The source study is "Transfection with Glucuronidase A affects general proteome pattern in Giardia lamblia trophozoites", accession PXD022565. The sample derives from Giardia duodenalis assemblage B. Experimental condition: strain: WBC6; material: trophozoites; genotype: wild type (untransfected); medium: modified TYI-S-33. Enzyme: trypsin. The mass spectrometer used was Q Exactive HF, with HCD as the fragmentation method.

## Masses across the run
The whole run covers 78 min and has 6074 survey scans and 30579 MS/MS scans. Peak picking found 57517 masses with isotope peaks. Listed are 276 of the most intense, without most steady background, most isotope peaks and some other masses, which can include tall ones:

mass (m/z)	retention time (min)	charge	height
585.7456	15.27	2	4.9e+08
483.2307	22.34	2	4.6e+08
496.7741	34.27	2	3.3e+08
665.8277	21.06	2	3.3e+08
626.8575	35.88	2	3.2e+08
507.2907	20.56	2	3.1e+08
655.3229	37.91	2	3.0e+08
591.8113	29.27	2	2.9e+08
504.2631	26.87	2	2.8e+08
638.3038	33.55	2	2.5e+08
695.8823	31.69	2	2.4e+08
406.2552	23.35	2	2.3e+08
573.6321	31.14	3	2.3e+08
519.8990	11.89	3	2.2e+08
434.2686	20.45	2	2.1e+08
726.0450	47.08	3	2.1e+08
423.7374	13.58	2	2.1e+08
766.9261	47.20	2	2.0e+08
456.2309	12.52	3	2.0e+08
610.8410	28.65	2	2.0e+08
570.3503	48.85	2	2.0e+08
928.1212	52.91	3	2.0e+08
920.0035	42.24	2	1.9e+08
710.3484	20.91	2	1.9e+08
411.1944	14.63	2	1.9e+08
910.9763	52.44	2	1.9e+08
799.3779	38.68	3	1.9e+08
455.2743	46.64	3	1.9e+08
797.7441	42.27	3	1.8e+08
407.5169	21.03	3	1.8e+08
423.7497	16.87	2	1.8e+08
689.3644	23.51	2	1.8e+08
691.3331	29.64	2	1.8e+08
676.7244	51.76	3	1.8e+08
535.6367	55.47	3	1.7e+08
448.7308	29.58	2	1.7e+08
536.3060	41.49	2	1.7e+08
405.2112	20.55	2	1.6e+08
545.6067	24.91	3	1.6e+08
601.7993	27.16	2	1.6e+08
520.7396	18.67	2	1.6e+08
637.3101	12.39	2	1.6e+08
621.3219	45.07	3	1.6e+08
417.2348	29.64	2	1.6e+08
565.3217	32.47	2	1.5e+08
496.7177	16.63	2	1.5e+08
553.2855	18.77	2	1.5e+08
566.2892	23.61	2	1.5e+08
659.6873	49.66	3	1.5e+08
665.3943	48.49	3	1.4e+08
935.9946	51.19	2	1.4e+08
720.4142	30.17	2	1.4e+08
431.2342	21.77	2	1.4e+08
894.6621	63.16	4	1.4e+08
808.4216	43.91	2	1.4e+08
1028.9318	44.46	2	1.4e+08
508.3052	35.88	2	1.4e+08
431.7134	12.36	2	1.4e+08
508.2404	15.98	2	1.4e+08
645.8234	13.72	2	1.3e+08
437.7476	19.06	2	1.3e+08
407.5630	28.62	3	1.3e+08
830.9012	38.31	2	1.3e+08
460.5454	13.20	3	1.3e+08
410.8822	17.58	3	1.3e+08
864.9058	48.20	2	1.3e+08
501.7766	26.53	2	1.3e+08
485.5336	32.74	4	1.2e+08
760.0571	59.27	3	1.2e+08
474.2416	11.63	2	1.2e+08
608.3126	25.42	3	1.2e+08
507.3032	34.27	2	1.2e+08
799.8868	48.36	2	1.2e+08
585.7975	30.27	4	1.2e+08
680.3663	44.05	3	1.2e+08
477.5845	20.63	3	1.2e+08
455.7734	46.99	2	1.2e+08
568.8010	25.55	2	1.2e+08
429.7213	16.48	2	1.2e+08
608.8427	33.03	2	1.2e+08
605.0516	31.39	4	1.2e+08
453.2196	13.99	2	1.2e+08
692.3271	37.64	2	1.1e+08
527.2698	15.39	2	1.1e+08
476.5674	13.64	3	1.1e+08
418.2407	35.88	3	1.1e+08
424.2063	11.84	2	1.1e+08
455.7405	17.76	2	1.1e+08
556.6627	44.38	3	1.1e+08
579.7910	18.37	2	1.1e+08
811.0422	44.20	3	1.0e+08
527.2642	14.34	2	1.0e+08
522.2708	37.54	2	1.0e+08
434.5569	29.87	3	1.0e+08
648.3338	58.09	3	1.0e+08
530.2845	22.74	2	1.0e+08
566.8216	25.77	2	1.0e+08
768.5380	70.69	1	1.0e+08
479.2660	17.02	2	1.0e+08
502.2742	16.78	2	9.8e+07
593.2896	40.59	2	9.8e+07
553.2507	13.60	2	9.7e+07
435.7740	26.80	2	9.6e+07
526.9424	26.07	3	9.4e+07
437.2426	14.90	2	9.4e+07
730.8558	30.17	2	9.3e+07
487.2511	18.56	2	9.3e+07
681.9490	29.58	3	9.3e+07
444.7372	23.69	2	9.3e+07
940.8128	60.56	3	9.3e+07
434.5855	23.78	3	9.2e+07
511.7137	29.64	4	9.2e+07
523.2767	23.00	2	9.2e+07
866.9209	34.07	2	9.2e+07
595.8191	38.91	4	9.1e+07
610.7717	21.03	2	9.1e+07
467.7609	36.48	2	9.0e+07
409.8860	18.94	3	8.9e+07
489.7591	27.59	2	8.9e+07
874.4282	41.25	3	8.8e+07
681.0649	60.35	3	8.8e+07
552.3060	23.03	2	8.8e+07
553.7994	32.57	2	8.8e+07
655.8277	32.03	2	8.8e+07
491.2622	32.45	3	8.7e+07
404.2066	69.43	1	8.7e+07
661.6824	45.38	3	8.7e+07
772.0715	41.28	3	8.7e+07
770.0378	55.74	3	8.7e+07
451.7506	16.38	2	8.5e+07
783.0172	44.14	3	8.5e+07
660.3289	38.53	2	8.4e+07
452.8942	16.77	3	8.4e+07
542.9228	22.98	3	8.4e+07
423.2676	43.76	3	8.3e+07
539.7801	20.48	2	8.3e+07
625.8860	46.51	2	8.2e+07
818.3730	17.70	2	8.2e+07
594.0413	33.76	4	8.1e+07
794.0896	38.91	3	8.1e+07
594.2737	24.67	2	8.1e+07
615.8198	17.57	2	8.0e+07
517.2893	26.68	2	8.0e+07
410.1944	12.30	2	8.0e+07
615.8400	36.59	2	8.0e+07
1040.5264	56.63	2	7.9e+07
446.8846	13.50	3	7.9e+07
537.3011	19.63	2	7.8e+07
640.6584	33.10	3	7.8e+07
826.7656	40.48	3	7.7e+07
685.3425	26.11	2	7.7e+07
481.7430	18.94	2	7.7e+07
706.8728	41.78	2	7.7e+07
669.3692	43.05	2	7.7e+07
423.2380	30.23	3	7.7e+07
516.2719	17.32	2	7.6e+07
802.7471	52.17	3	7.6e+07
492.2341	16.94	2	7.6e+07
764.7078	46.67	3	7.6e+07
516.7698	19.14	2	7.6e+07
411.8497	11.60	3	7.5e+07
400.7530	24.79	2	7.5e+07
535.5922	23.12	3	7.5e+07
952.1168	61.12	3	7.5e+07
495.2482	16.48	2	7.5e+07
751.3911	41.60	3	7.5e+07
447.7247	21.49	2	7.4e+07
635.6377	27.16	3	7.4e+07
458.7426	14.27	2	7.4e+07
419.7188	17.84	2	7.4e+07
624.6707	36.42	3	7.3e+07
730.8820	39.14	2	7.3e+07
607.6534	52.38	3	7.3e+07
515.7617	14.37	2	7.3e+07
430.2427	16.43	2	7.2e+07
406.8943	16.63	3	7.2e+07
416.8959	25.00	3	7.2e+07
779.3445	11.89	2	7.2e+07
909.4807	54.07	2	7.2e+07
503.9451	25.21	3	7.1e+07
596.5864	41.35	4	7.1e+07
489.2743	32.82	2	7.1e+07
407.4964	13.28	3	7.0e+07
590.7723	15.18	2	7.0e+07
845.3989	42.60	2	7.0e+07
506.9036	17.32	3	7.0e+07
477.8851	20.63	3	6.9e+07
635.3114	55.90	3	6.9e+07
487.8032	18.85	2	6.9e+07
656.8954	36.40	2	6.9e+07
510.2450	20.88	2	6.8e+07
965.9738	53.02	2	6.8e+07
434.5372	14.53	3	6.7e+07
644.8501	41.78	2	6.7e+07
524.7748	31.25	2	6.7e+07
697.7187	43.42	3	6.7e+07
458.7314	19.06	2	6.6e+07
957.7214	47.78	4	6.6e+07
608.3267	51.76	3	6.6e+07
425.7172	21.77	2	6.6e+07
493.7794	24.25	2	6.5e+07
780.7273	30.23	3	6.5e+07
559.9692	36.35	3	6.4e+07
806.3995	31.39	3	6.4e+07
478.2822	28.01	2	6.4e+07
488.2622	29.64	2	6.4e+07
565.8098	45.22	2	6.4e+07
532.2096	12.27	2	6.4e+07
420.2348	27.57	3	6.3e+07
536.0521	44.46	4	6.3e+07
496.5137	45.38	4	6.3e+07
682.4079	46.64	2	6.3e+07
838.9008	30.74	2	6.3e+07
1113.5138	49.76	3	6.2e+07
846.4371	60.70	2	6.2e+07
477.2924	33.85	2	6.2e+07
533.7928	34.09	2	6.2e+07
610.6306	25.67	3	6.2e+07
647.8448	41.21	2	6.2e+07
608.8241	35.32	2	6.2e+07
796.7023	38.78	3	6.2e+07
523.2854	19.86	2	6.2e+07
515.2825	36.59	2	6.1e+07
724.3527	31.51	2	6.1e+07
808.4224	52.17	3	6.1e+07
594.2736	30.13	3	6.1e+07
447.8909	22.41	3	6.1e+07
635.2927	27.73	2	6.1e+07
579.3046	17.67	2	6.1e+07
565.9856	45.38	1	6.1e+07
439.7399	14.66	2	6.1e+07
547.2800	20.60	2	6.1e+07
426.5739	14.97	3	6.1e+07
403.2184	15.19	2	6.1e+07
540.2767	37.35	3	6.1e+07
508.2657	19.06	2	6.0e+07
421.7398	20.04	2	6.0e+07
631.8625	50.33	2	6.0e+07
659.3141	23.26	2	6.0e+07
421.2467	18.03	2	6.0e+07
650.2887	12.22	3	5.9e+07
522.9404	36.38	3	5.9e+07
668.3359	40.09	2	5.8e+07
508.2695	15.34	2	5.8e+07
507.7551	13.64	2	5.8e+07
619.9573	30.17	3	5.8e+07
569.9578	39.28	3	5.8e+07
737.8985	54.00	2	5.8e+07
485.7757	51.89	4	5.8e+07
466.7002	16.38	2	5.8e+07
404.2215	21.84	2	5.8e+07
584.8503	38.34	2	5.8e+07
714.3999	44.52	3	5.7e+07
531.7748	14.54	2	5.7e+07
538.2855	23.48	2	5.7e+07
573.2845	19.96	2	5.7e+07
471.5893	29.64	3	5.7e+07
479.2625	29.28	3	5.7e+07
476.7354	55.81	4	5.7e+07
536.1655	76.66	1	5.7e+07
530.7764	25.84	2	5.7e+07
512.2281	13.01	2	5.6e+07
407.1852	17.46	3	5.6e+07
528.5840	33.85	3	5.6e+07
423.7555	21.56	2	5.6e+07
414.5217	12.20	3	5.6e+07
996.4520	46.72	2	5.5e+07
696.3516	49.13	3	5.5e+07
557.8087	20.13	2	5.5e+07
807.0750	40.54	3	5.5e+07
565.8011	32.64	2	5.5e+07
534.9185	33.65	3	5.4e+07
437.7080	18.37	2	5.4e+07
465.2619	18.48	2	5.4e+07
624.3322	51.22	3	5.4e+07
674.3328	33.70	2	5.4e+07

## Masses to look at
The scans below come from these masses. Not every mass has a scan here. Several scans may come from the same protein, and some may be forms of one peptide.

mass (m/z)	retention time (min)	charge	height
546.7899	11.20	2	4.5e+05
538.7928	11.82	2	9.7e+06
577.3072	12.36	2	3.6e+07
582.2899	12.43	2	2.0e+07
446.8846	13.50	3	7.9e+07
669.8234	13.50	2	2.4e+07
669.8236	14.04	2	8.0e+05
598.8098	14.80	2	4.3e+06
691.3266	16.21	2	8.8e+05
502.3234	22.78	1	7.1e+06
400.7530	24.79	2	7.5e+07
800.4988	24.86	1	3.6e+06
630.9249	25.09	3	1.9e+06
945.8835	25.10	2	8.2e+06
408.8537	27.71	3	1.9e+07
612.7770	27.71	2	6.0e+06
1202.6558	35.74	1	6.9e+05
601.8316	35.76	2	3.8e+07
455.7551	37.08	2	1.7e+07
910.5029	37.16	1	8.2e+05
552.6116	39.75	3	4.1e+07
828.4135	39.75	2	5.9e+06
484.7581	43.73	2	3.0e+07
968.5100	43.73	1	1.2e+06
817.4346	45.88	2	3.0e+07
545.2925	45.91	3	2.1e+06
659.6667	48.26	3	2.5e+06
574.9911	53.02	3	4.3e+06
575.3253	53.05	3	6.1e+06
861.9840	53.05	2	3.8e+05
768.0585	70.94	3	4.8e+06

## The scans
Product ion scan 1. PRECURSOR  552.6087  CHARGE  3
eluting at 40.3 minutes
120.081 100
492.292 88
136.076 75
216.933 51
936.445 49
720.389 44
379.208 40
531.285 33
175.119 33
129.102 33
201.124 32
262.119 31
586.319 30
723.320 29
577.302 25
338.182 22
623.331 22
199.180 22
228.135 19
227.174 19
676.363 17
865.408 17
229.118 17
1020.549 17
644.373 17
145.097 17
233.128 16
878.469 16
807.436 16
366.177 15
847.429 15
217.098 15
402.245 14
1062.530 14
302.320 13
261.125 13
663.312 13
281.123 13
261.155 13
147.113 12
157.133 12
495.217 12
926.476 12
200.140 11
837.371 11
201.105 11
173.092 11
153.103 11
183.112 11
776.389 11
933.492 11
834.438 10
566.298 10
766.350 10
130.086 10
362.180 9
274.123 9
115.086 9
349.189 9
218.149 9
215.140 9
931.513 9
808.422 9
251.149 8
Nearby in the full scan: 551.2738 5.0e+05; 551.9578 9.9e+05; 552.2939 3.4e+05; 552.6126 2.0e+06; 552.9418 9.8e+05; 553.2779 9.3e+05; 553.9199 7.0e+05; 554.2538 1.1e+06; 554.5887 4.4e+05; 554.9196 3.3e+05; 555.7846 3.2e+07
Identified fragments:
ion	m/z
y1	175.12
y3	379.21
y4	492.29
y5	623.33
y6	720.39
y7	834.44
y8	933.49
y9	1062.53
b2	229.12
b6	723.32
b8	936.45
y3-NH3	362.18
a2	201.12
int DLH	366.18
int EDLH	495.22
imm. F	120.08
Match: VEDLHEVNPMLGFR, 0.90
From: Pyruvate, phosphate dikinase (QR46_0698, A0A132NZX6)

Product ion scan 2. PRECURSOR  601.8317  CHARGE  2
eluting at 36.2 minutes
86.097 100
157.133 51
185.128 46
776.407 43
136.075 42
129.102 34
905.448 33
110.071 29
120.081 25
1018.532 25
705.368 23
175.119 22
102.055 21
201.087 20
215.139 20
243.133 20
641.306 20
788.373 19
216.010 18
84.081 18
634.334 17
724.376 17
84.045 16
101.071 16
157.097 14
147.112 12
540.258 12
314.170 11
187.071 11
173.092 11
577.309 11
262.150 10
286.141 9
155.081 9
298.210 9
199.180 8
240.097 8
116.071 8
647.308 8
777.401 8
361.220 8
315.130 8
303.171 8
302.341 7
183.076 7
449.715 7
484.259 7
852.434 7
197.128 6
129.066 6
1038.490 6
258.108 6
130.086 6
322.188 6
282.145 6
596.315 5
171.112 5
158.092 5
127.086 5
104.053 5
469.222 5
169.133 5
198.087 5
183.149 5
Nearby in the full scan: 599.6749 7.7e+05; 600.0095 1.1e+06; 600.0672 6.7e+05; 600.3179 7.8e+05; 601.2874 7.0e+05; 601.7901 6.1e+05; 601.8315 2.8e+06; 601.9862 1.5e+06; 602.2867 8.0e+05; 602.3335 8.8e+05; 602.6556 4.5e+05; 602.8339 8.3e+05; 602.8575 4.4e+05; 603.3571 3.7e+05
Identified fragments:
ion	m/z
y1	175.12
y2	262.15
y3	361.22
y5	634.33
y6	705.37
y7	776.41
y8	905.45
y9	1018.53
b2	185.13
b3	298.21
y1-NH3	158.09
a2	157.13
int LEA	314.17
imm. E-H2O	84.05
imm. L/I	86.10
imm. E	102.06
Match: AILEAAC[Carbamidomethyl]IVSR, 0.99
From: Pyruvate, phosphate dikinase (QR46_0698, A0A132NZX6)

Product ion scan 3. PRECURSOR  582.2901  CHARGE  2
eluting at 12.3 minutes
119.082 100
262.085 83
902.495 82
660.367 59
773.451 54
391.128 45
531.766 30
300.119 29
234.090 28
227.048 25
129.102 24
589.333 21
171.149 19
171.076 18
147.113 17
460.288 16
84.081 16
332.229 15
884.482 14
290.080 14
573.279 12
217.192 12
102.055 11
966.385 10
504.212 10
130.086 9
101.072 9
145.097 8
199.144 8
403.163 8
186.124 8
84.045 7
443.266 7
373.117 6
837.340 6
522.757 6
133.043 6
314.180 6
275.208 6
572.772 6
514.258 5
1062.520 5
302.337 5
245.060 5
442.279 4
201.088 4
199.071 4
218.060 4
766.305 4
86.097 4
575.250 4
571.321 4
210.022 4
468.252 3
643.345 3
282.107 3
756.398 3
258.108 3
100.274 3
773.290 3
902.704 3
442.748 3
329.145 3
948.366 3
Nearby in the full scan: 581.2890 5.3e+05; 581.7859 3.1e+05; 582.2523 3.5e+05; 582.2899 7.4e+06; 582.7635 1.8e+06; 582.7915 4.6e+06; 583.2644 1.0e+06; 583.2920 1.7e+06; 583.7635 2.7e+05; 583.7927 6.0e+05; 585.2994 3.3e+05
Identified fragments:
ion	m/z
y1	147.11
y2	275.21
y3	332.23
y4	460.29
y5	589.33
y6	660.37
y7	773.45
y8	902.50
y9	1062.52
y9^2+	531.77
b2	262.09
b3	391.13
b4	504.21
b5	575.25
y1-H2O	129.10
y1-NH3	130.09
y4-H2O	442.28
y4-NH3	443.27
y5-H2O	571.32
y6-NH3	643.35
y8-H2O	884.48
y8-H2O^2+	442.75
y9-H2O^2+	522.76
b3-H2O	373.12
a2	234.09
parent-H2O^2+	573.28
int GK	186.12
int AE	201.09
int EQ	258.11
int C[Carbamidomethyl]E	290.08
int QGK	314.18
int AEQ	329.15
int C[Carbamidomethyl]EL	403.16
imm. E-H2O	84.05
imm. K-NH3	84.08
imm. L/I	86.10
imm. Q	101.07
imm. E	102.06
imm. C(cam)	133.04
Match: TC[Carbamidomethyl]ELAEQGKK, 0.99
From: Pyruvate, phosphate dikinase (QR46_0698, A0A132NZX6)

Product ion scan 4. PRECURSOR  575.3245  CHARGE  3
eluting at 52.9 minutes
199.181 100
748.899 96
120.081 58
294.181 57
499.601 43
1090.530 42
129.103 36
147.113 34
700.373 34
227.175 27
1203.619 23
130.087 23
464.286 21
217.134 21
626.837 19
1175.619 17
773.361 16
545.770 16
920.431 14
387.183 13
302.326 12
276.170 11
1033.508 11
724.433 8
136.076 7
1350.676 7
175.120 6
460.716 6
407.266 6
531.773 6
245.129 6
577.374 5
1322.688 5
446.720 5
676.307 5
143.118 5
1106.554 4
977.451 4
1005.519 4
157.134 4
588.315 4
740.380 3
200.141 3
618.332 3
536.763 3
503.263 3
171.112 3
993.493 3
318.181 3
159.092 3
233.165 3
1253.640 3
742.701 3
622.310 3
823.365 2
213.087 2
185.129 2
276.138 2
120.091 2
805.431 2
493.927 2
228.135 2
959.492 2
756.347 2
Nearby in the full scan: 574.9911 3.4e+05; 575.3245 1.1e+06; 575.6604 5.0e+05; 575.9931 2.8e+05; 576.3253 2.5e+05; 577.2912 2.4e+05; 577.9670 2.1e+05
Identified fragments:
ion	m/z
y1	147.11
y2	294.18
y3	407.27
y4	464.29
y5	577.37
y6	724.43
y10^2+	626.84
y11^2+	700.37
y12^2+	748.90
y12^3+	499.60
b2	227.18
y1-H2O	129.10
y1-NH3	130.09
y2-H2O	276.17
y12-NH3^2+	740.38
a2	199.18
int IG-CO	143.12
int IG	171.11
int PF-CO	217.13
int PF	245.13
int FIG	318.18
int PFQRED	773.36
imm. F	120.08
Match: LLPFQREDFIGIFK via the M+1 peak, 0.99
From: Pyruvate, phosphate dikinase (QR46_0698, A0A132NZX6)

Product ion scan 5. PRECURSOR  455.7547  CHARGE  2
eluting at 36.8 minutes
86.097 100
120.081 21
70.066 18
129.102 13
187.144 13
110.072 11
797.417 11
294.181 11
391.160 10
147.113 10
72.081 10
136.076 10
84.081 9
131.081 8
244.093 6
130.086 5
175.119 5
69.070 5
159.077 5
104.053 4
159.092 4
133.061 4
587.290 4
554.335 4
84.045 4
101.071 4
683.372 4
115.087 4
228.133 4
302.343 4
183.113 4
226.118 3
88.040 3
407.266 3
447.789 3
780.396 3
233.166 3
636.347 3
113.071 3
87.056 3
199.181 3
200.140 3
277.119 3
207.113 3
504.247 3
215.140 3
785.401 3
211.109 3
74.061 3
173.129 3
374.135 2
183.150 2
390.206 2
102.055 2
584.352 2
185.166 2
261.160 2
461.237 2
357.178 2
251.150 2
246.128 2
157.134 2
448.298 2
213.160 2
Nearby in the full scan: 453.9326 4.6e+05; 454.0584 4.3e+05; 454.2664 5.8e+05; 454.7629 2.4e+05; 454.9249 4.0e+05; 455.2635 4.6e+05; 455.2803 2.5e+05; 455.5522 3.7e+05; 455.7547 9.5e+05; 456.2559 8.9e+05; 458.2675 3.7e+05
Identified fragments:
ion	m/z
y1	147.11
y2	294.18
y3	407.27
y4	554.34
y5	683.37
y6	797.42
b2	228.13
b3	357.18
b4	504.25
y1-H2O	129.10
y1-NH3	130.09
y6-NH3	780.40
y6-H2O^2+	390.21
b2-NH3	211.11
a2	200.14
int FL-CO	233.17
int NE	244.09
int FL	261.16
int EF	277.12
int NEF	391.16
imm. E-H2O	84.05
imm. K-NH3	84.08
imm. L/I	86.10
imm. N	87.06
imm. E	102.06
imm. F	120.08
Match: INEFLFK, 0.99
From: Pyruvate, phosphate dikinase (QR46_0698, A0A132NZX6)

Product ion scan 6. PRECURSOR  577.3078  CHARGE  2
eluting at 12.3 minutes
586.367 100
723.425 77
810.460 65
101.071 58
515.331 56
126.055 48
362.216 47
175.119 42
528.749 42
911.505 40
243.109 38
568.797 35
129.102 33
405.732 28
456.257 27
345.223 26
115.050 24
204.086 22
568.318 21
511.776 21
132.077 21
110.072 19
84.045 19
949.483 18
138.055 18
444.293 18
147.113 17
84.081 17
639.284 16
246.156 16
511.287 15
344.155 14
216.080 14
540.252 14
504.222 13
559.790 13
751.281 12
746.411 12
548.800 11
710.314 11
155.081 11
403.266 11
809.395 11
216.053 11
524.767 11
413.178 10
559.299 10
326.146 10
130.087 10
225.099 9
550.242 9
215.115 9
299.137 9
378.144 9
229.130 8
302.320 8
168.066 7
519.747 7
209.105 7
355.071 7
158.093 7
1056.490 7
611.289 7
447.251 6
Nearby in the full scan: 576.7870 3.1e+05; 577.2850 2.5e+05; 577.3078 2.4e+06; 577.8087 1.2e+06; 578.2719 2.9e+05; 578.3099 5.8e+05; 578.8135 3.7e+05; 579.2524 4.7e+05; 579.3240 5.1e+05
Identified fragments:
ion	m/z
y1	175.12
y2	246.16
y3	345.22
y4	444.29
y5	515.33
y6	586.37
y7	723.43
y7^2+	362.22
y8	810.46
y8^2+	405.73
y9	911.51
y9^2+	456.26
y11^2+	548.80
b2	115.05
b3	243.11
b4	344.16
b7	639.28
b8	710.31
b9	809.40
y1-NH3	158.09
y2-NH3	229.13
y9-H2O^2+	447.25
y10-NH3^2+	511.78
b3-H2O	225.10
b4-H2O	326.15
b5-H2O	413.18
b6-H2O	550.24
a3	215.12
a7	611.29
parent-NH3^2+	568.80
int HA	209.11
imm. Q-NH3	84.05
imm. Q	101.07
imm. H	110.07
Match: GGQTSHAAVVAR, 0.99
From: Pyruvate, phosphate dikinase (QR46_0698, A0A132NZX6)

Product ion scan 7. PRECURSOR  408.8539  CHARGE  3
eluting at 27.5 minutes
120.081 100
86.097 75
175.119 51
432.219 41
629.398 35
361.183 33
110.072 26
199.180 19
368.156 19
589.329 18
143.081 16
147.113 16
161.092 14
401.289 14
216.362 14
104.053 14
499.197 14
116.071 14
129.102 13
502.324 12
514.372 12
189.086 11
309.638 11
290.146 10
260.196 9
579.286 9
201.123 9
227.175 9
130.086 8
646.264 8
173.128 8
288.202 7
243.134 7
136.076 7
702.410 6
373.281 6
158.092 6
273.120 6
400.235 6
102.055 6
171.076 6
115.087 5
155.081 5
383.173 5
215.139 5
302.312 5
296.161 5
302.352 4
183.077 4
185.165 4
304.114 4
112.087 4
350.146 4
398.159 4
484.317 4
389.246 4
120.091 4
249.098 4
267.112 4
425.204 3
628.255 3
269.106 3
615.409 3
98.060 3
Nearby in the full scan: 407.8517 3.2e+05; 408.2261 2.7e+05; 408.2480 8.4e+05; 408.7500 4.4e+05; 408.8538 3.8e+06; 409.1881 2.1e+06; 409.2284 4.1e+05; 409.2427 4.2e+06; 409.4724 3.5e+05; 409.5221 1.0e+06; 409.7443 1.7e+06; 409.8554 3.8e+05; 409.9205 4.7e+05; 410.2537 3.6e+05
Identified fragments:
ion	m/z
y1	175.12
y2	290.15
y3	361.18
y4	432.22
y5	579.29
b3	368.16
b4	499.20
b5	646.26
y1-NH3	158.09
y2-NH3	273.12
b3-H2O	350.15
b5-H2O	628.26
int AA-CO	115.09
int AA	143.08
int HM	269.11
imm. E	102.06
imm. M	104.05
imm. H	110.07
imm. R-NH3	112.09
imm. F	120.08
Match: TEHMFFAADR, 0.99
From: Pyruvate, phosphate dikinase (QR46_0698, A0A132NZX6)
Likely also present: STDLLIR/2 at m/z 409.24, with b2 189.09, y2 288.20, b3 304.11, y3 401.29, y4 514.37, y5 629.40

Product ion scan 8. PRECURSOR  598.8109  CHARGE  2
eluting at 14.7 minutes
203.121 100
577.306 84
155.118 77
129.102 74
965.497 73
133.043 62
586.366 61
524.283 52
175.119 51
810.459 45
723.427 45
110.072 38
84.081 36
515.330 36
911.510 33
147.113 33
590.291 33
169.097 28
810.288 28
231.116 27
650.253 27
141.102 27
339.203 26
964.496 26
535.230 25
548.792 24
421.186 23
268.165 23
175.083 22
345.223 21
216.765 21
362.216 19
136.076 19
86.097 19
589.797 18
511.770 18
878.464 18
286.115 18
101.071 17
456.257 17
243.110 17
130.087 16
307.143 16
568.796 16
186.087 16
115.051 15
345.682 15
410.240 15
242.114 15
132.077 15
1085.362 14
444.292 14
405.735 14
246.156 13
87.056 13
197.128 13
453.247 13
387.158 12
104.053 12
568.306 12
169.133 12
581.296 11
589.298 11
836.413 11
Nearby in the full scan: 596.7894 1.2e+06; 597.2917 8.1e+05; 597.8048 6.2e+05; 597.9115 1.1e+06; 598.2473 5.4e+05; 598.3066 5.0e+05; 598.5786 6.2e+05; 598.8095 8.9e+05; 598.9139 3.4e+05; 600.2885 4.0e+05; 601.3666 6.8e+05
Relative to scan 6, this peptide measures about 43.01 Da heavier. The peaks in common include that scan's y6, y7, y7^2+, y8, y8^2+, y9, y9^2+ and y11^2+. Moved by the same mass: scan 6's b3 to 286.12, b4 to 387.16.
Identified fragments:
ion	m/z
y1	175.12
y2	246.16
y3	345.22
y4	444.29
y5	515.33
y6	586.37
y7	723.43
y7^2+	362.22
y8	810.46
y8^2+	405.74
y9	911.51
y9^2+	456.26
y11^2+	548.79
b3	286.12
b4	387.16
y10-NH3^2+	511.77
parent-NH3^2+	590.29
imm. Q	101.07
imm. H	110.07
Match: [Carbamyl]-GGQTSHAAVVAR, 0.85; or anything else, 0.15
From: Pyruvate, phosphate dikinase (QR46_0698, A0A132NZX6)

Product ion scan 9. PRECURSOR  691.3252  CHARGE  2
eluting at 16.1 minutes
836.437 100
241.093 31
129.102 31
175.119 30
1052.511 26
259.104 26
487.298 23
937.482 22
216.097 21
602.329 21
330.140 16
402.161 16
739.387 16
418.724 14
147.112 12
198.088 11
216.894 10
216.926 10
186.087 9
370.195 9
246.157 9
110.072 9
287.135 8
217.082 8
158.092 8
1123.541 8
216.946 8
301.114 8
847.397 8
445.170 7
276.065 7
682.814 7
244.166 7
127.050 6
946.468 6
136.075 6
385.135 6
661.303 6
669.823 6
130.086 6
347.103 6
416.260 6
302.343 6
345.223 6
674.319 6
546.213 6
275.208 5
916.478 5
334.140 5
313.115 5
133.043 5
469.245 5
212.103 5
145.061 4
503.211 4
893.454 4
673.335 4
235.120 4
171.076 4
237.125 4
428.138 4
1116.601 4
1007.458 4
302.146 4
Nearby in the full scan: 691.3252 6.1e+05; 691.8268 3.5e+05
Identified fragments:
ion	m/z
y1	175.12
y2	246.16
y3	345.22
y4	416.26
y5	487.30
y6	602.33
y7	739.39
y7^2+	370.20
y8	836.44
y8^2+	418.72
y9	937.48
y9^2+	469.25
y10	1052.51
y11	1123.54
b1	145.06
b2	259.10
b3	330.14
b4	445.17
b5	546.21
y1-NH3	158.09
b2-H2O	241.09
b3-NH3	313.12
b4-NH3	428.14
a3	302.15
parent-NH3^2+	682.81
int NA	186.09
int DT	217.08
int PH	235.12
int NAD	301.11
int NADT	402.16
imm. H	110.07
Match: [Carbamyl]-TNADTPHDAAVAR, 0.90
From: Pyruvate, phosphate dikinase (QR46_0698, A0A132NZX6)

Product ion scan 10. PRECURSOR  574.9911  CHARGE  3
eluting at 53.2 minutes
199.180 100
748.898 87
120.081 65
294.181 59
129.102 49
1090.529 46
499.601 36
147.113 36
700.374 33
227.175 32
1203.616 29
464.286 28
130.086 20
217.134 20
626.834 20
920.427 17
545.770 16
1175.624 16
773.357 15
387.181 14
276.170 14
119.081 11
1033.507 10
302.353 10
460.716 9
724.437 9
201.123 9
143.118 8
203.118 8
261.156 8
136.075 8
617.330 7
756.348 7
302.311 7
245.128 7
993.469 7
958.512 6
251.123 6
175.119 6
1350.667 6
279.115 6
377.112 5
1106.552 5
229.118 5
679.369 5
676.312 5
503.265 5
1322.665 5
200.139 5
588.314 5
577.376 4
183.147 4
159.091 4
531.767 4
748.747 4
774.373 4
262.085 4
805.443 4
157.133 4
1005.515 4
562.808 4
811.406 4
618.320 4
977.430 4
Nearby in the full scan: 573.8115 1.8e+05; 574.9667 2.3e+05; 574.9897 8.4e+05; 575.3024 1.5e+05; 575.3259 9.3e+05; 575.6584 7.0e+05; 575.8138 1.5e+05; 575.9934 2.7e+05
Identified fragments:
ion	m/z
y1	147.11
y2	294.18
y4	464.29
y5	577.38
y6	724.44
y9^2+	562.81
y10^2+	626.83
y11^2+	700.37
y12^2+	748.90
y12^3+	499.60
y13^2+	805.44
b2	227.18
y1-H2O	129.10
y1-NH3	130.09
y2-H2O	276.17
y10-NH3^2+	618.32
a2	199.18
int PF-CO	217.13
int PF	245.13
int PFQRED	773.36
imm. F	120.08
Match: LLPFQREDFIGIFK, 0.99
From: Pyruvate, phosphate dikinase (QR46_0698, A0A132NZX6)

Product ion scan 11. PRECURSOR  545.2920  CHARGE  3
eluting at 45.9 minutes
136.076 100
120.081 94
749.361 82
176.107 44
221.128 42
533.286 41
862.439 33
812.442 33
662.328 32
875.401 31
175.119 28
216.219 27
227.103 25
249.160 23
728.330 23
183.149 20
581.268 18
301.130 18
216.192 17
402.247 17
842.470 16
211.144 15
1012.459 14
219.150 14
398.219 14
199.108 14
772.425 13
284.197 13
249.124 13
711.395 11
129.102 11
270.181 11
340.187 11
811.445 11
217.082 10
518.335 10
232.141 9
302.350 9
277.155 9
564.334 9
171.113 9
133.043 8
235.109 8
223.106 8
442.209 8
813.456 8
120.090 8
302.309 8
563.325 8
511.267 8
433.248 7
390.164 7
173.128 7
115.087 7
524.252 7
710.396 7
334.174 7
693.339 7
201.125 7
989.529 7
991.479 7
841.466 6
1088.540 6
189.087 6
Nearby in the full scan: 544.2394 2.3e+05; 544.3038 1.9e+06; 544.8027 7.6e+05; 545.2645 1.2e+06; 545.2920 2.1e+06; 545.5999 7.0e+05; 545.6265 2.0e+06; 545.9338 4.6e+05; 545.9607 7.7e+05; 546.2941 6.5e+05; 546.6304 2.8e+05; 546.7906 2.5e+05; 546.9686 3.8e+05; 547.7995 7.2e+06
Identified fragments:
ion	m/z
y1	175.12
y3	402.25
y4	533.29
y5	662.33
y6	749.36
y7	862.44
y8	991.48
y9	1088.54
b2	171.11
b3	284.20
b7	772.43
int GIV	270.18
int PEI	340.19
int YPE	390.16
int GIVY	433.25
imm. Y	136.08
Match: LGIVYPEISEMQVR, 0.99
From: Pyruvate, phosphate dikinase (QR46_0698, A0A132NZX6)

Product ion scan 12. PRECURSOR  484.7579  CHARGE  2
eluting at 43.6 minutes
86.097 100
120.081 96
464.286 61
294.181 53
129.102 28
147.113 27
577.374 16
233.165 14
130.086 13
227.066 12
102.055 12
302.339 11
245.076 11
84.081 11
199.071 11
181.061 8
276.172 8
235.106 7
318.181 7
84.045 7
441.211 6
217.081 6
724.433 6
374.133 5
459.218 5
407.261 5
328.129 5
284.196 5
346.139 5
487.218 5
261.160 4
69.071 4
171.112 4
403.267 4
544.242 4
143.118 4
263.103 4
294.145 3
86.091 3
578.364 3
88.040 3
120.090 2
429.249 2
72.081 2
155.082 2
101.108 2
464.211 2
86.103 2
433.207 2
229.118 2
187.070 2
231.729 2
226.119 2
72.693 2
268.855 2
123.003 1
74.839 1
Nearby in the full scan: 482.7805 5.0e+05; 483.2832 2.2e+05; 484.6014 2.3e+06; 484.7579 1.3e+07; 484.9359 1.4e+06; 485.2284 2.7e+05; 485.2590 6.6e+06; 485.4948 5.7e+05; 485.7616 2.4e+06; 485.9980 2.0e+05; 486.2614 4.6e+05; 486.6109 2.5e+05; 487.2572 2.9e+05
Against scan 10, the neutral mass is about 754.45 Da lighter. Shared peaks include scan 10's y1, y2, y4, y5 and y6.
Identified fragments:
ion	m/z
y1	147.11
y2	294.18
y3	407.26
y4	464.29
y5	577.37
y6	724.43
b2	245.08
y1-H2O	129.10
y1-NH3	130.09
y2-H2O	276.17
b2-H2O	227.07
b3-H2O	374.13
b4-H2O	487.22
b5-H2O	544.24
a1	102.06
a2	217.08
int IG-CO	143.12
int IG	171.11
int FI-CO	233.17
int DF-CO	235.11
int FI	261.16
int DF	263.10
int IGI	284.20
int FIG	318.18
int DFIG	433.21
imm. E-H2O	84.05
imm. K-NH3	84.08
imm. L/I	86.10
imm. D	88.04
imm. K	101.11
imm. F	120.08
Match: EDFIGIFK, 0.99
From: Pyruvate, phosphate dikinase (QR46_0698, A0A132NZX6)

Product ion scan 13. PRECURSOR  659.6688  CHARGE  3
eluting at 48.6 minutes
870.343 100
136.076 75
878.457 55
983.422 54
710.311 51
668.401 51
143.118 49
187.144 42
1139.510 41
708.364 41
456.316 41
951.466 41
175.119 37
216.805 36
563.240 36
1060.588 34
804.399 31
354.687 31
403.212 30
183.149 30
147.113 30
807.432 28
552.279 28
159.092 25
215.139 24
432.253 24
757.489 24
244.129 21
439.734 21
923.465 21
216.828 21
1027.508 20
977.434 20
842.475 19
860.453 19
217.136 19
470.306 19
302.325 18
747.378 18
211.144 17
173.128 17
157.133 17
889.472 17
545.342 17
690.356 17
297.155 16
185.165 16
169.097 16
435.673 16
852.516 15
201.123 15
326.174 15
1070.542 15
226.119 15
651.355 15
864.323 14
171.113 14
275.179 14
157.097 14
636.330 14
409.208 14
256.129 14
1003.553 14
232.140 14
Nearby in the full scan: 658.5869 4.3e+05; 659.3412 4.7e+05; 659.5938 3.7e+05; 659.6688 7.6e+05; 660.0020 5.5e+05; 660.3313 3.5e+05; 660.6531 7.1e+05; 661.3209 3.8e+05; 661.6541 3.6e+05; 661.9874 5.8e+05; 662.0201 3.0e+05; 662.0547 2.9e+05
Identified fragments:
ion	m/z
y1	175.12
y3	403.21
y4	563.24
y5	710.31
y6	870.34
y6^2+	435.67
y7	983.42
b2	171.11
b8	651.36
b11-H2O	860.45
a2	143.12
int PGA	226.12
int PAS	256.13
int PGAA	297.16
Match: GIPASPGAAVGIIC[Carbamidomethyl]FC[Carbamidomethyl]PMR via the M+3 peak, 0.99
From: Pyruvate, phosphate dikinase (QR46_0698, A0A132NZX6)

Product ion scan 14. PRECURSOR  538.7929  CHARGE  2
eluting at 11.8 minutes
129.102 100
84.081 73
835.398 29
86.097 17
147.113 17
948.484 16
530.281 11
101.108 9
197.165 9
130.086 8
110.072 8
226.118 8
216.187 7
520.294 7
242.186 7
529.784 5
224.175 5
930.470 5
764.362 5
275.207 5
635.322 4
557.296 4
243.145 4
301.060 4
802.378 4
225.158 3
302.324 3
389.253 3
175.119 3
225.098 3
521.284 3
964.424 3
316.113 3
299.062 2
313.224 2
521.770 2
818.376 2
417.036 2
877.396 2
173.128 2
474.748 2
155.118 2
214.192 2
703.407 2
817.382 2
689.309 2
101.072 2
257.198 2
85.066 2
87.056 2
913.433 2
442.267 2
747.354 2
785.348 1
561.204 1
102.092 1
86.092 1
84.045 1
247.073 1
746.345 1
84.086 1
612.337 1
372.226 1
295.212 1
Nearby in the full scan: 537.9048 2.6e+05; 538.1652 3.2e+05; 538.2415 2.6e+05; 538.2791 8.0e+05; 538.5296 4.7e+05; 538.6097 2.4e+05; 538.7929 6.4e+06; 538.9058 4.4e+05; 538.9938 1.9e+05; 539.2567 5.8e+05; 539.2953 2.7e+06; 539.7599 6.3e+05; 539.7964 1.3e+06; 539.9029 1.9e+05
Identified fragments:
ion	m/z
y1	147.11
y2	275.21
y3	389.25
y4	520.29
y5	635.32
y6	764.36
y7	835.40
y8	948.48
y8^2+	474.75
b2	242.19
b3	313.22
b4	442.27
b5	557.30
b7	802.38
b8	930.47
y1-H2O	129.10
y1-NH3	130.09
y2-H2O	257.20
y3-NH3	372.23
y6-H2O	746.35
y7-H2O	817.38
y7-NH3	818.38
b2-H2O	224.18
b2-NH3	225.16
b3-H2O	295.21
b7-NH3	785.35
a1	101.11
a2	214.19
parent-H2O^2+	529.78
parent-NH3^2+	530.28
int NK	243.15
int DM	247.07
int AED	316.11
imm. E-H2O	84.05
imm. K-NH3	84.08
imm. L/I	86.10
imm. N	87.06
Match: KLAEDMNKK, 0.99
From: Pyruvate, phosphate dikinase (QR46_0698, A0A132NZX6)

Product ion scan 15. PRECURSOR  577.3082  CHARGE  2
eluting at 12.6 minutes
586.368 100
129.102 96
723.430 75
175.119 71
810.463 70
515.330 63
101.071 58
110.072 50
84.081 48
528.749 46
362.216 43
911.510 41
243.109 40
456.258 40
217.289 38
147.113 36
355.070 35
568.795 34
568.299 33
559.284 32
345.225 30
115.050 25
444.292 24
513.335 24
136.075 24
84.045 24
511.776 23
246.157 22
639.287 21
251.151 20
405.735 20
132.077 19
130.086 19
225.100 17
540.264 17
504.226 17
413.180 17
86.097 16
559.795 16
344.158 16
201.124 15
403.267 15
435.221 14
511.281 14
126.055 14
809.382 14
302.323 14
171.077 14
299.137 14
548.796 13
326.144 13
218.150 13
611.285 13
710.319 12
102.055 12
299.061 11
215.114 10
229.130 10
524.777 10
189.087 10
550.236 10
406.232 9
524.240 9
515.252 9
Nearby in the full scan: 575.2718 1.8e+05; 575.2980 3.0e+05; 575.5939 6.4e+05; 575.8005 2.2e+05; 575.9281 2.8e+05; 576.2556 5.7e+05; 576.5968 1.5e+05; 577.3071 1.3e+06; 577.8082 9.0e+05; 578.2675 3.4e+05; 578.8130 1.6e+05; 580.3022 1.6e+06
The same precursor as scan 6 and at about the same time. The peaks in common include that scan's y6, y7, y7^2+, y8, y8^2+, y9, y9^2+ and y11^2+.
Identified fragments:
ion	m/z
y1	175.12
y2	246.16
y3	345.23
y4	444.29
y5	515.33
y6	586.37
y7	723.43
y7^2+	362.22
y8	810.46
y8^2+	405.74
y9	911.51
y9^2+	456.26
y11^2+	548.80
b2	115.05
b3	243.11
b4	344.16
b7	639.29
b8	710.32
b9	809.38
y2-NH3	229.13
y10-H2O^2+	511.28
y10-NH3^2+	511.78
b3-H2O	225.10
b4-H2O	326.14
b5-H2O	413.18
b6-H2O	550.24
a3	215.11
parent-H2O^2+	568.30
parent-NH3^2+	568.80
int TS-H2O	171.08
int TS	189.09
imm. Q-NH3	84.05
imm. Q	101.07
imm. H	110.07
Match: GGQTSHAAVVAR, 0.99
From: Pyruvate, phosphate dikinase (QR46_0698, A0A132NZX6)

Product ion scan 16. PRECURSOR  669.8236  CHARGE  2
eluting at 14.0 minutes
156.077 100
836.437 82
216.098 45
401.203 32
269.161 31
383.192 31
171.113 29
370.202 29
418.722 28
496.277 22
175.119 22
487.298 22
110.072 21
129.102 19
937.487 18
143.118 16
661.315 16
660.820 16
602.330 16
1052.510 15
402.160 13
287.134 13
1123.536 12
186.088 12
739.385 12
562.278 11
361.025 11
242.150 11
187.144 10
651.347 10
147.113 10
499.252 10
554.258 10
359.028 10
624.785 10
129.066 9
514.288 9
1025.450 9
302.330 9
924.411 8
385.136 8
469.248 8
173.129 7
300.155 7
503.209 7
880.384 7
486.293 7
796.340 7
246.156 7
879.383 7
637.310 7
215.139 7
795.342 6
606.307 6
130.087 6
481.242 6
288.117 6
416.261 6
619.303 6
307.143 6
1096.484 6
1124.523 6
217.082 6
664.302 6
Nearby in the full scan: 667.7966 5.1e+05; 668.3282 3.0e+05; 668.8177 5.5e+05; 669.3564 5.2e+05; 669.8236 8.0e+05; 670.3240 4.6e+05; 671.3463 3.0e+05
Relative to scan 9, the neutral mass is about 43.00 Da lighter. The peaks in common include that scan's y6, y7, y8, y8^2+, y9, y9^2+, y10 and y11. Moved by the same mass: that scan's b2 to 216.10, b3 to 287.13, b4 to 402.16, b5 to 503.21.
Identified fragments:
ion	m/z
y1	175.12
y2	246.16
y4	416.26
y5	487.30
y6	602.33
y7	739.39
y8	836.44
y8^2+	418.72
y9	937.49
y9^2+	469.25
y10	1052.51
y11	1123.54
y11^2+	562.28
y12^2+	619.30
b2	216.10
b3	287.13
b4	402.16
b5	503.21
b4-NH3	385.14
parent-H2O^2+	660.82
parent-NH3^2+	661.32
int AV-CO	143.12
int AV	171.11
int NA	186.09
int DT	217.08
int AAV	242.15
int ADT	288.12
imm. H	110.07
Match: TNADTPHDAAVAR, 0.99
From: Pyruvate, phosphate dikinase (QR46_0698, A0A132NZX6)

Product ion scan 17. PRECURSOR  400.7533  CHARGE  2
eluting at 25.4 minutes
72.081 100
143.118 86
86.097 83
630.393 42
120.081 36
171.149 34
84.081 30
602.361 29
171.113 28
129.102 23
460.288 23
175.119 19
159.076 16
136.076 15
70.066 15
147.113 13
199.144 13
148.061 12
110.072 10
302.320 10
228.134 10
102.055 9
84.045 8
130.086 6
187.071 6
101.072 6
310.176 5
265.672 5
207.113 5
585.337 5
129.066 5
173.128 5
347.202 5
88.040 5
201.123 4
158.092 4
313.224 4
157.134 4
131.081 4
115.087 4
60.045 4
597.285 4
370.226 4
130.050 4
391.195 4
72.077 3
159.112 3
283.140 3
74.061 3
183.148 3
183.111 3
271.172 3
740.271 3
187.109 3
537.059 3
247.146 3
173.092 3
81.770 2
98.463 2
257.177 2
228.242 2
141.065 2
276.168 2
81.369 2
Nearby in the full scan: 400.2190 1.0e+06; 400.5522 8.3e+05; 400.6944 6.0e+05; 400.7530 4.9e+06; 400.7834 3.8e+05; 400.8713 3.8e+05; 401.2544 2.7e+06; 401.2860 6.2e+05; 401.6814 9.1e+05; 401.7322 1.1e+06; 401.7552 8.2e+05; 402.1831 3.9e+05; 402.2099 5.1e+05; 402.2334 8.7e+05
Identified fragments:
ion	m/z
y1	175.12
y3	347.20
y4	460.29
y6	630.39
b2	171.11
b3	228.13
y1-NH3	158.09
a2	143.12
int TA	173.09
imm. V	72.08
imm. T	74.06
imm. L/I	86.10
Match: AVGILTAR, 0.95
From: Pyruvate, phosphate dikinase (QR46_0698, A0A132NZX6)

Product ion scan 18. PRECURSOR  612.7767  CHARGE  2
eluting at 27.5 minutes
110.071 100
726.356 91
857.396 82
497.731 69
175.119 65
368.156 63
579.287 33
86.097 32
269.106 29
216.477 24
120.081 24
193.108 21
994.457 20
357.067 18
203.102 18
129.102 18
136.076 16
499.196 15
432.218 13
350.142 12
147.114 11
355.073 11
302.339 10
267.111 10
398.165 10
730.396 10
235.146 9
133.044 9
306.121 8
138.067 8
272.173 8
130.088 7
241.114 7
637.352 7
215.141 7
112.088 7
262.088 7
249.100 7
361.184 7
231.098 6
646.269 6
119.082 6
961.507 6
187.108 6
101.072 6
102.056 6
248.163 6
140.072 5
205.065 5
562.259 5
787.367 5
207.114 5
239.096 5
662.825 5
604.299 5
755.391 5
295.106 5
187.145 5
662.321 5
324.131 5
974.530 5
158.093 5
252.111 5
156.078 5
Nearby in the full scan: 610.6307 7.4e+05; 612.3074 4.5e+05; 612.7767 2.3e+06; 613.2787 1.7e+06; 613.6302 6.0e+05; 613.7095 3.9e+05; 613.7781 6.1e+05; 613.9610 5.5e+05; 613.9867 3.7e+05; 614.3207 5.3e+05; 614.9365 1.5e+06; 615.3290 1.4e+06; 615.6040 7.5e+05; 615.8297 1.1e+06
The same neutral mass as scan 7, in a different charge state and at about the same time. Shared peaks include that scan's b3, b4, b5, y1, y3, y4 and y5.
Identified fragments:
ion	m/z
y1	175.12
y3	361.18
y4	432.22
y5	579.29
y6	726.36
y7	857.40
y8	994.46
y8^2+	497.73
b2	231.10
b3	368.16
b4	499.20
b5	646.27
y1-NH3	158.09
b3-H2O	350.14
a2	203.10
int HM	269.11
imm. E	102.06
imm. H	110.07
imm. R-NH3	112.09
imm. F	120.08
Match: TEHMFFAADR, 0.99
From: Pyruvate, phosphate dikinase (QR46_0698, A0A132NZX6)

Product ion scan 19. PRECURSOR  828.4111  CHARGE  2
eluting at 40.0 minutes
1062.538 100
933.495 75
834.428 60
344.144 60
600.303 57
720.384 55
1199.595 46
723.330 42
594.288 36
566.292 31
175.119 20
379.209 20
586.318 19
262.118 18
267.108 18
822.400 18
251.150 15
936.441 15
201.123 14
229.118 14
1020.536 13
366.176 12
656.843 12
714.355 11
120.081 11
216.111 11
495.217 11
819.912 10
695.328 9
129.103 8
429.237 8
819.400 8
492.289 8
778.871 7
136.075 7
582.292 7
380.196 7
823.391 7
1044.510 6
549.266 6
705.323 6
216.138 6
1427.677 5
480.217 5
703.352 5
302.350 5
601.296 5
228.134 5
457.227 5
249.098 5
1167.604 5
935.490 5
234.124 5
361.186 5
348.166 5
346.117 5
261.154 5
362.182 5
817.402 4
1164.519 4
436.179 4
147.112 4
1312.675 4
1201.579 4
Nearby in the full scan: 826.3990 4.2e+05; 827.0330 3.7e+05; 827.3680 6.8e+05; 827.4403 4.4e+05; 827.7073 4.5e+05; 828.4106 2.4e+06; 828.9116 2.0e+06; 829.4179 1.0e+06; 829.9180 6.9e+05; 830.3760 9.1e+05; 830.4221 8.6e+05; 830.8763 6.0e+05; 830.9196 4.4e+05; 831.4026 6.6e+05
The same neutral mass as scan 1, at another charge and at about the same time. Shared peaks include scan 1's b8, y1, y3, y4, y6, y7, y8 and y9.
Identified fragments:
ion	m/z
y1	175.12
y3	379.21
y4	492.29
y6	720.38
y7	834.43
y8	933.50
y9	1062.54
y10	1199.60
y10^2+	600.30
y11	1312.68
y11^2+	656.84
y12^2+	714.36
y13^2+	778.87
b2	229.12
b3	344.14
b4	457.23
b5	594.29
b6	723.33
b7	822.40
b8	936.44
y3-NH3	362.18
y6-NH3	703.35
y7-NH3	817.40
b6-H2O	705.32
a2	201.12
a4	429.24
a5	566.29
parent-H2O^2+	819.40
int HE-H2O	249.10
int LH	251.15
int HE	267.11
int DLH	366.18
int HEVN	480.22
int EDLH	495.22
imm. F	120.08
Match: VEDLHEVNPMLGFR, 0.99
From: Pyruvate, phosphate dikinase (QR46_0698, A0A132NZX6)

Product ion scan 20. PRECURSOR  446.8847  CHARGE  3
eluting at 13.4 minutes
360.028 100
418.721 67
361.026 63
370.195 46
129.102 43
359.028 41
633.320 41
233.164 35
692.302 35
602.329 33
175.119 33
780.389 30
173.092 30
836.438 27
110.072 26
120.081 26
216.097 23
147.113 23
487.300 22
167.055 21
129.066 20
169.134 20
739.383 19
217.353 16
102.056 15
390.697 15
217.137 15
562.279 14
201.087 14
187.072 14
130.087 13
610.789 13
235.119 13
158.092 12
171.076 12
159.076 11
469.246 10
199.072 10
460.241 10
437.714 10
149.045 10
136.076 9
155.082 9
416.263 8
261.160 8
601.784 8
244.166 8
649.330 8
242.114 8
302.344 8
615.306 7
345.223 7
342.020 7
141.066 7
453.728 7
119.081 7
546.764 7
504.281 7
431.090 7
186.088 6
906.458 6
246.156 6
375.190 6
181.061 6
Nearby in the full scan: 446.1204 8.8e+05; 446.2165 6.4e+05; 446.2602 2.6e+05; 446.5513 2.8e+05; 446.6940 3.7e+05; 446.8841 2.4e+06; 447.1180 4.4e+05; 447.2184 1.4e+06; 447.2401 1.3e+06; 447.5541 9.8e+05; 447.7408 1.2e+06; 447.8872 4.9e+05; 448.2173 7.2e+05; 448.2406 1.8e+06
The same neutral mass as scan 16, in a different charge state. Recurring here: that scan's y4, y5, y6, y7, y8, y8^2+, y9^2+ and y11^2+.
Identified fragments:
ion	m/z
y1	175.12
y2	246.16
y3	345.22
y4	416.26
y5	487.30
y6	602.33
y7	739.38
y7^2+	370.20
y8	836.44
y8^2+	418.72
y9^2+	469.25
y11^2+	562.28
y11^3+	375.19
b2	216.10
y1-NH3	158.09
y9-H2O^2+	460.24
y12-NH3^2+	610.79
b2-NH3	199.07
imm. H	110.07
Match: TNADTPHDAAVAR, 0.99
From: Pyruvate, phosphate dikinase (QR46_0698, A0A132NZX6)

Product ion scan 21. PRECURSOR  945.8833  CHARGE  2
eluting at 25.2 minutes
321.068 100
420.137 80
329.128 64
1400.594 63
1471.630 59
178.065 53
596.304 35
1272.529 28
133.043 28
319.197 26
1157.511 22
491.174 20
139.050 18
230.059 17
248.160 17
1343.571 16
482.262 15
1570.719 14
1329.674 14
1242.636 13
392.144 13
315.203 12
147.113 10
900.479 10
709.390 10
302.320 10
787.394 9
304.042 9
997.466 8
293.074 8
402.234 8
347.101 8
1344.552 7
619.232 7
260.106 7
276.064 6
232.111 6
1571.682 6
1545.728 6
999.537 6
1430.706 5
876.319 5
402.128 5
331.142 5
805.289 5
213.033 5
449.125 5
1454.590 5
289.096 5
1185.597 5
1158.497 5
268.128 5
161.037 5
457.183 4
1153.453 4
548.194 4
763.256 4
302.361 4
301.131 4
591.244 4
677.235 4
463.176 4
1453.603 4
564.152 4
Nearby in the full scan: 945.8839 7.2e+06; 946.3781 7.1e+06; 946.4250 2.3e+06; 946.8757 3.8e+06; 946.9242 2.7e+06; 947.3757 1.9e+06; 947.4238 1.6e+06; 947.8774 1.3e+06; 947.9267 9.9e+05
Identified fragments:
ion	m/z
y1	147.11
y2	248.16
y3	319.20
y4	482.26
y5	596.30
y6	709.39
y9	1157.51
y10	1272.53
y11	1343.57
y12	1400.59
y13	1471.63
b2	321.07
b3	420.14
b4	491.17
b5	548.19
b6	619.23
y13-NH3	1454.59
b3-H2O	402.13
a1	133.04
a2	293.07
a3	392.14
a4	463.18
int C[Carbamidomethyl]V-CO	232.11
int C[Carbamidomethyl]V	260.11
int DC[Carbamidomethyl]	276.06
int C[Carbamidomethyl]Q	289.10
int C[Carbamidomethyl]VA	331.14
int ADC[Carbamidomethyl]	347.10
int C[Carbamidomethyl]C[Carbamidomethyl]Q	449.13
int DC[Carbamidomethyl]C[Carbamidomethyl]Q	564.15
Match: C[Carbamidomethyl]C[Carbamidomethyl]VAGADC[Carbamidomethyl]C[Carbamidomethyl]QINYATK, 0.99
From: Pyruvate, phosphate dikinase (QR46_0698, A0A132NZX6)

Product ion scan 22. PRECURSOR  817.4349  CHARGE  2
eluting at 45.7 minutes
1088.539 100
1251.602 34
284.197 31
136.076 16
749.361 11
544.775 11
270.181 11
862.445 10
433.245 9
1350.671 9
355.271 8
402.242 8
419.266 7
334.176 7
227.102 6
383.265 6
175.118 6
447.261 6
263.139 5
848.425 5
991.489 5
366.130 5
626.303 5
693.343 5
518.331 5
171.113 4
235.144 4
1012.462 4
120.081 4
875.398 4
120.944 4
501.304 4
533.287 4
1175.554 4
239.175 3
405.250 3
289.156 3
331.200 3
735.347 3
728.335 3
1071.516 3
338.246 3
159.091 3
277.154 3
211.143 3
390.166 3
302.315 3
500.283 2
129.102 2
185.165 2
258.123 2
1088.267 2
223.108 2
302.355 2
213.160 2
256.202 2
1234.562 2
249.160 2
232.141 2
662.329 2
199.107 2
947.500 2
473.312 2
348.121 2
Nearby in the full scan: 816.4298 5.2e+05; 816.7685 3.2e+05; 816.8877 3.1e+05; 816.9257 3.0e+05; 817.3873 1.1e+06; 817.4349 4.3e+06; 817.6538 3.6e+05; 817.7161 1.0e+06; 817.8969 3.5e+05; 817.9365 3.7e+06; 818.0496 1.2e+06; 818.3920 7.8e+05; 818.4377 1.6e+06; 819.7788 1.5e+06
Same neutral mass as scan 11, at another charge and at about the same time. Recurring here: that scan's y1, y3, y4, y5, y6, y7, y8 and y9.
Identified fragments:
ion	m/z
y1	175.12
y3	402.24
y4	533.29
y5	662.33
y6	749.36
y7	862.45
y8	991.49
y9	1088.54
y9^2+	544.78
y10	1251.60
y10^2+	626.30
y11	1350.67
b2	171.11
b3	284.20
b4	383.27
y9-NH3	1071.52
a3	256.20
a4	355.27
int IV-CO	185.17
int PE-CO	199.11
int IV	213.16
int PE	227.10
int VY-CO	235.14
int VY	263.14
int GIV	270.18
int SEM	348.12
int YPE	390.17
int GIVY	433.25
imm. Y	136.08
Match: LGIVYPEISEMQVR, 0.99
From: Pyruvate, phosphate dikinase (QR46_0698, A0A132NZX6)
Likely also present: YSDMLNAANSHADLVIAESAAMR/3 at m/z 817.38, with b3 366.13, y7 735.35, y8 848.43, y9 947.50

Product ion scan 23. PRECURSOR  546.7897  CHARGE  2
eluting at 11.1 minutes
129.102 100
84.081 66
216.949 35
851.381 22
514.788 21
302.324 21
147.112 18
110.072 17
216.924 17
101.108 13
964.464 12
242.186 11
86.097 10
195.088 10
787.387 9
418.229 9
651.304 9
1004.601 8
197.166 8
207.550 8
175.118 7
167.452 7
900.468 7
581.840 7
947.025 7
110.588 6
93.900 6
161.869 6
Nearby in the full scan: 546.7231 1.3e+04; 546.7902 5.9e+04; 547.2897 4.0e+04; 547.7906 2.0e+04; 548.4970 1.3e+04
Compared with scan 14, the neutral mass is about 15.99 Da heavier. The peaks in common include that scan's b2 and y1. Moved by the same mass: scan 14's y5 to 651.30, y7 to 851.38, y8 to 964.46.
Identified fragments:
ion	m/z
y1	147.11
y5	651.30
y7	851.38
y8	964.46
b2	242.19
y1-H2O	129.10
y7-CH4SO	787.39
y8-CH4SO	900.47
a1	101.11
parent-CH4SO^2+	514.79
imm. L/I	86.10
Match: KLAEDM[Oxidation]NKK, 0.99
From: Pyruvate, phosphate dikinase (QR46_0698, A0A132NZX6)

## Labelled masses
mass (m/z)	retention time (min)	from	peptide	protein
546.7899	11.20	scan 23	KLAEDM[Oxidation]NKK	Pyruvate, phosphate dikinase (A0A132NZX6)
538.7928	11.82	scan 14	KLAEDMNKK	Pyruvate, phosphate dikinase (A0A132NZX6)
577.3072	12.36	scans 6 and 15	GGQTSHAAVVAR	Pyruvate, phosphate dikinase (A0A132NZX6)
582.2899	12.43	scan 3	TC[Carbamidomethyl]ELAEQGKK	Pyruvate, phosphate dikinase (A0A132NZX6)
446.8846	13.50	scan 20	TNADTPHDAAVAR	Pyruvate, phosphate dikinase (A0A132NZX6)
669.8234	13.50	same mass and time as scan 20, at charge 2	TNADTPHDAAVAR	Pyruvate, phosphate dikinase (A0A132NZX6)
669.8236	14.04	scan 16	TNADTPHDAAVAR	Pyruvate, phosphate dikinase (A0A132NZX6)
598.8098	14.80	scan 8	[Carbamyl]-GGQTSHAAVVAR	Pyruvate, phosphate dikinase (A0A132NZX6)
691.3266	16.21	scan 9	[Carbamyl]-TNADTPHDAAVAR	Pyruvate, phosphate dikinase (A0A132NZX6)
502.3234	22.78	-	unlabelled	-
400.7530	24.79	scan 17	AVGILTAR	Pyruvate, phosphate dikinase (A0A132NZX6)
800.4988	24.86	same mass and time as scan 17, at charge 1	AVGILTAR	Pyruvate, phosphate dikinase (A0A132NZX6)
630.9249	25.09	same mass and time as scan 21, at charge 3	C[Carbamidomethyl]C[Carbamidomethyl]VAGADC[Carbamidomethyl]C[Carbamidomethyl]QINYATK	Pyruvate, phosphate dikinase (A0A132NZX6)
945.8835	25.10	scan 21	C[Carbamidomethyl]C[Carbamidomethyl]VAGADC[Carbamidomethyl]C[Carbamidomethyl]QINYATK	Pyruvate, phosphate dikinase (A0A132NZX6)
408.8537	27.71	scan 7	TEHMFFAADR	Pyruvate, phosphate dikinase (A0A132NZX6)
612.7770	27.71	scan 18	TEHMFFAADR	Pyruvate, phosphate dikinase (A0A132NZX6)
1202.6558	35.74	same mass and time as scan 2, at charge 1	AILEAAC[Carbamidomethyl]IVSR	Pyruvate, phosphate dikinase (A0A132NZX6)
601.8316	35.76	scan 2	AILEAAC[Carbamidomethyl]IVSR	Pyruvate, phosphate dikinase (A0A132NZX6)
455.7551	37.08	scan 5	INEFLFK	Pyruvate, phosphate dikinase (A0A132NZX6)
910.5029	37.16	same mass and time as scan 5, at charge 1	INEFLFK	Pyruvate, phosphate dikinase (A0A132NZX6)
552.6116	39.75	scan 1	VEDLHEVNPMLGFR	Pyruvate, phosphate dikinase (A0A132NZX6)
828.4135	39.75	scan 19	VEDLHEVNPMLGFR	Pyruvate, phosphate dikinase (A0A132NZX6)
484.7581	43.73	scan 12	EDFIGIFK	Pyruvate, phosphate dikinase (A0A132NZX6)
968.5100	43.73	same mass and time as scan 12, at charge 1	EDFIGIFK	Pyruvate, phosphate dikinase (A0A132NZX6)
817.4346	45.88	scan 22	LGIVYPEISEMQVR	Pyruvate, phosphate dikinase (A0A132NZX6)
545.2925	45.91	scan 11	LGIVYPEISEMQVR	Pyruvate, phosphate dikinase (A0A132NZX6)
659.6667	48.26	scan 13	GIPASPGAAVGIIC[Carbamidomethyl]FC[Carbamidomethyl]PMR via the M+3 peak	Pyruvate, phosphate dikinase (A0A132NZX6)
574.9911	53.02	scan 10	LLPFQREDFIGIFK	Pyruvate, phosphate dikinase (A0A132NZX6)
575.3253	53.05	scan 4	LLPFQREDFIGIFK via the M+1 peak	Pyruvate, phosphate dikinase (A0A132NZX6)
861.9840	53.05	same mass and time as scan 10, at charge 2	LLPFQREDFIGIFK	Pyruvate, phosphate dikinase (A0A132NZX6)
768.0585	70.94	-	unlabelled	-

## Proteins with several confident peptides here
- Scans 1, 2, 3, 4, 5, 6, 7, 8, 9, 10, 11, 12, 13, 14, 15, 16, 17, 18, 19, 20, 21, 22 and 23: 14 peptides of Pyruvate, phosphate dikinase (QR46_0698, A0A132NZX6). These scans cover residues 384-390, 404-432, 451-470, 475-490, 547-559, 571-580, 603-616, 645-653, 661-674 and 678-702 of its 884 residues.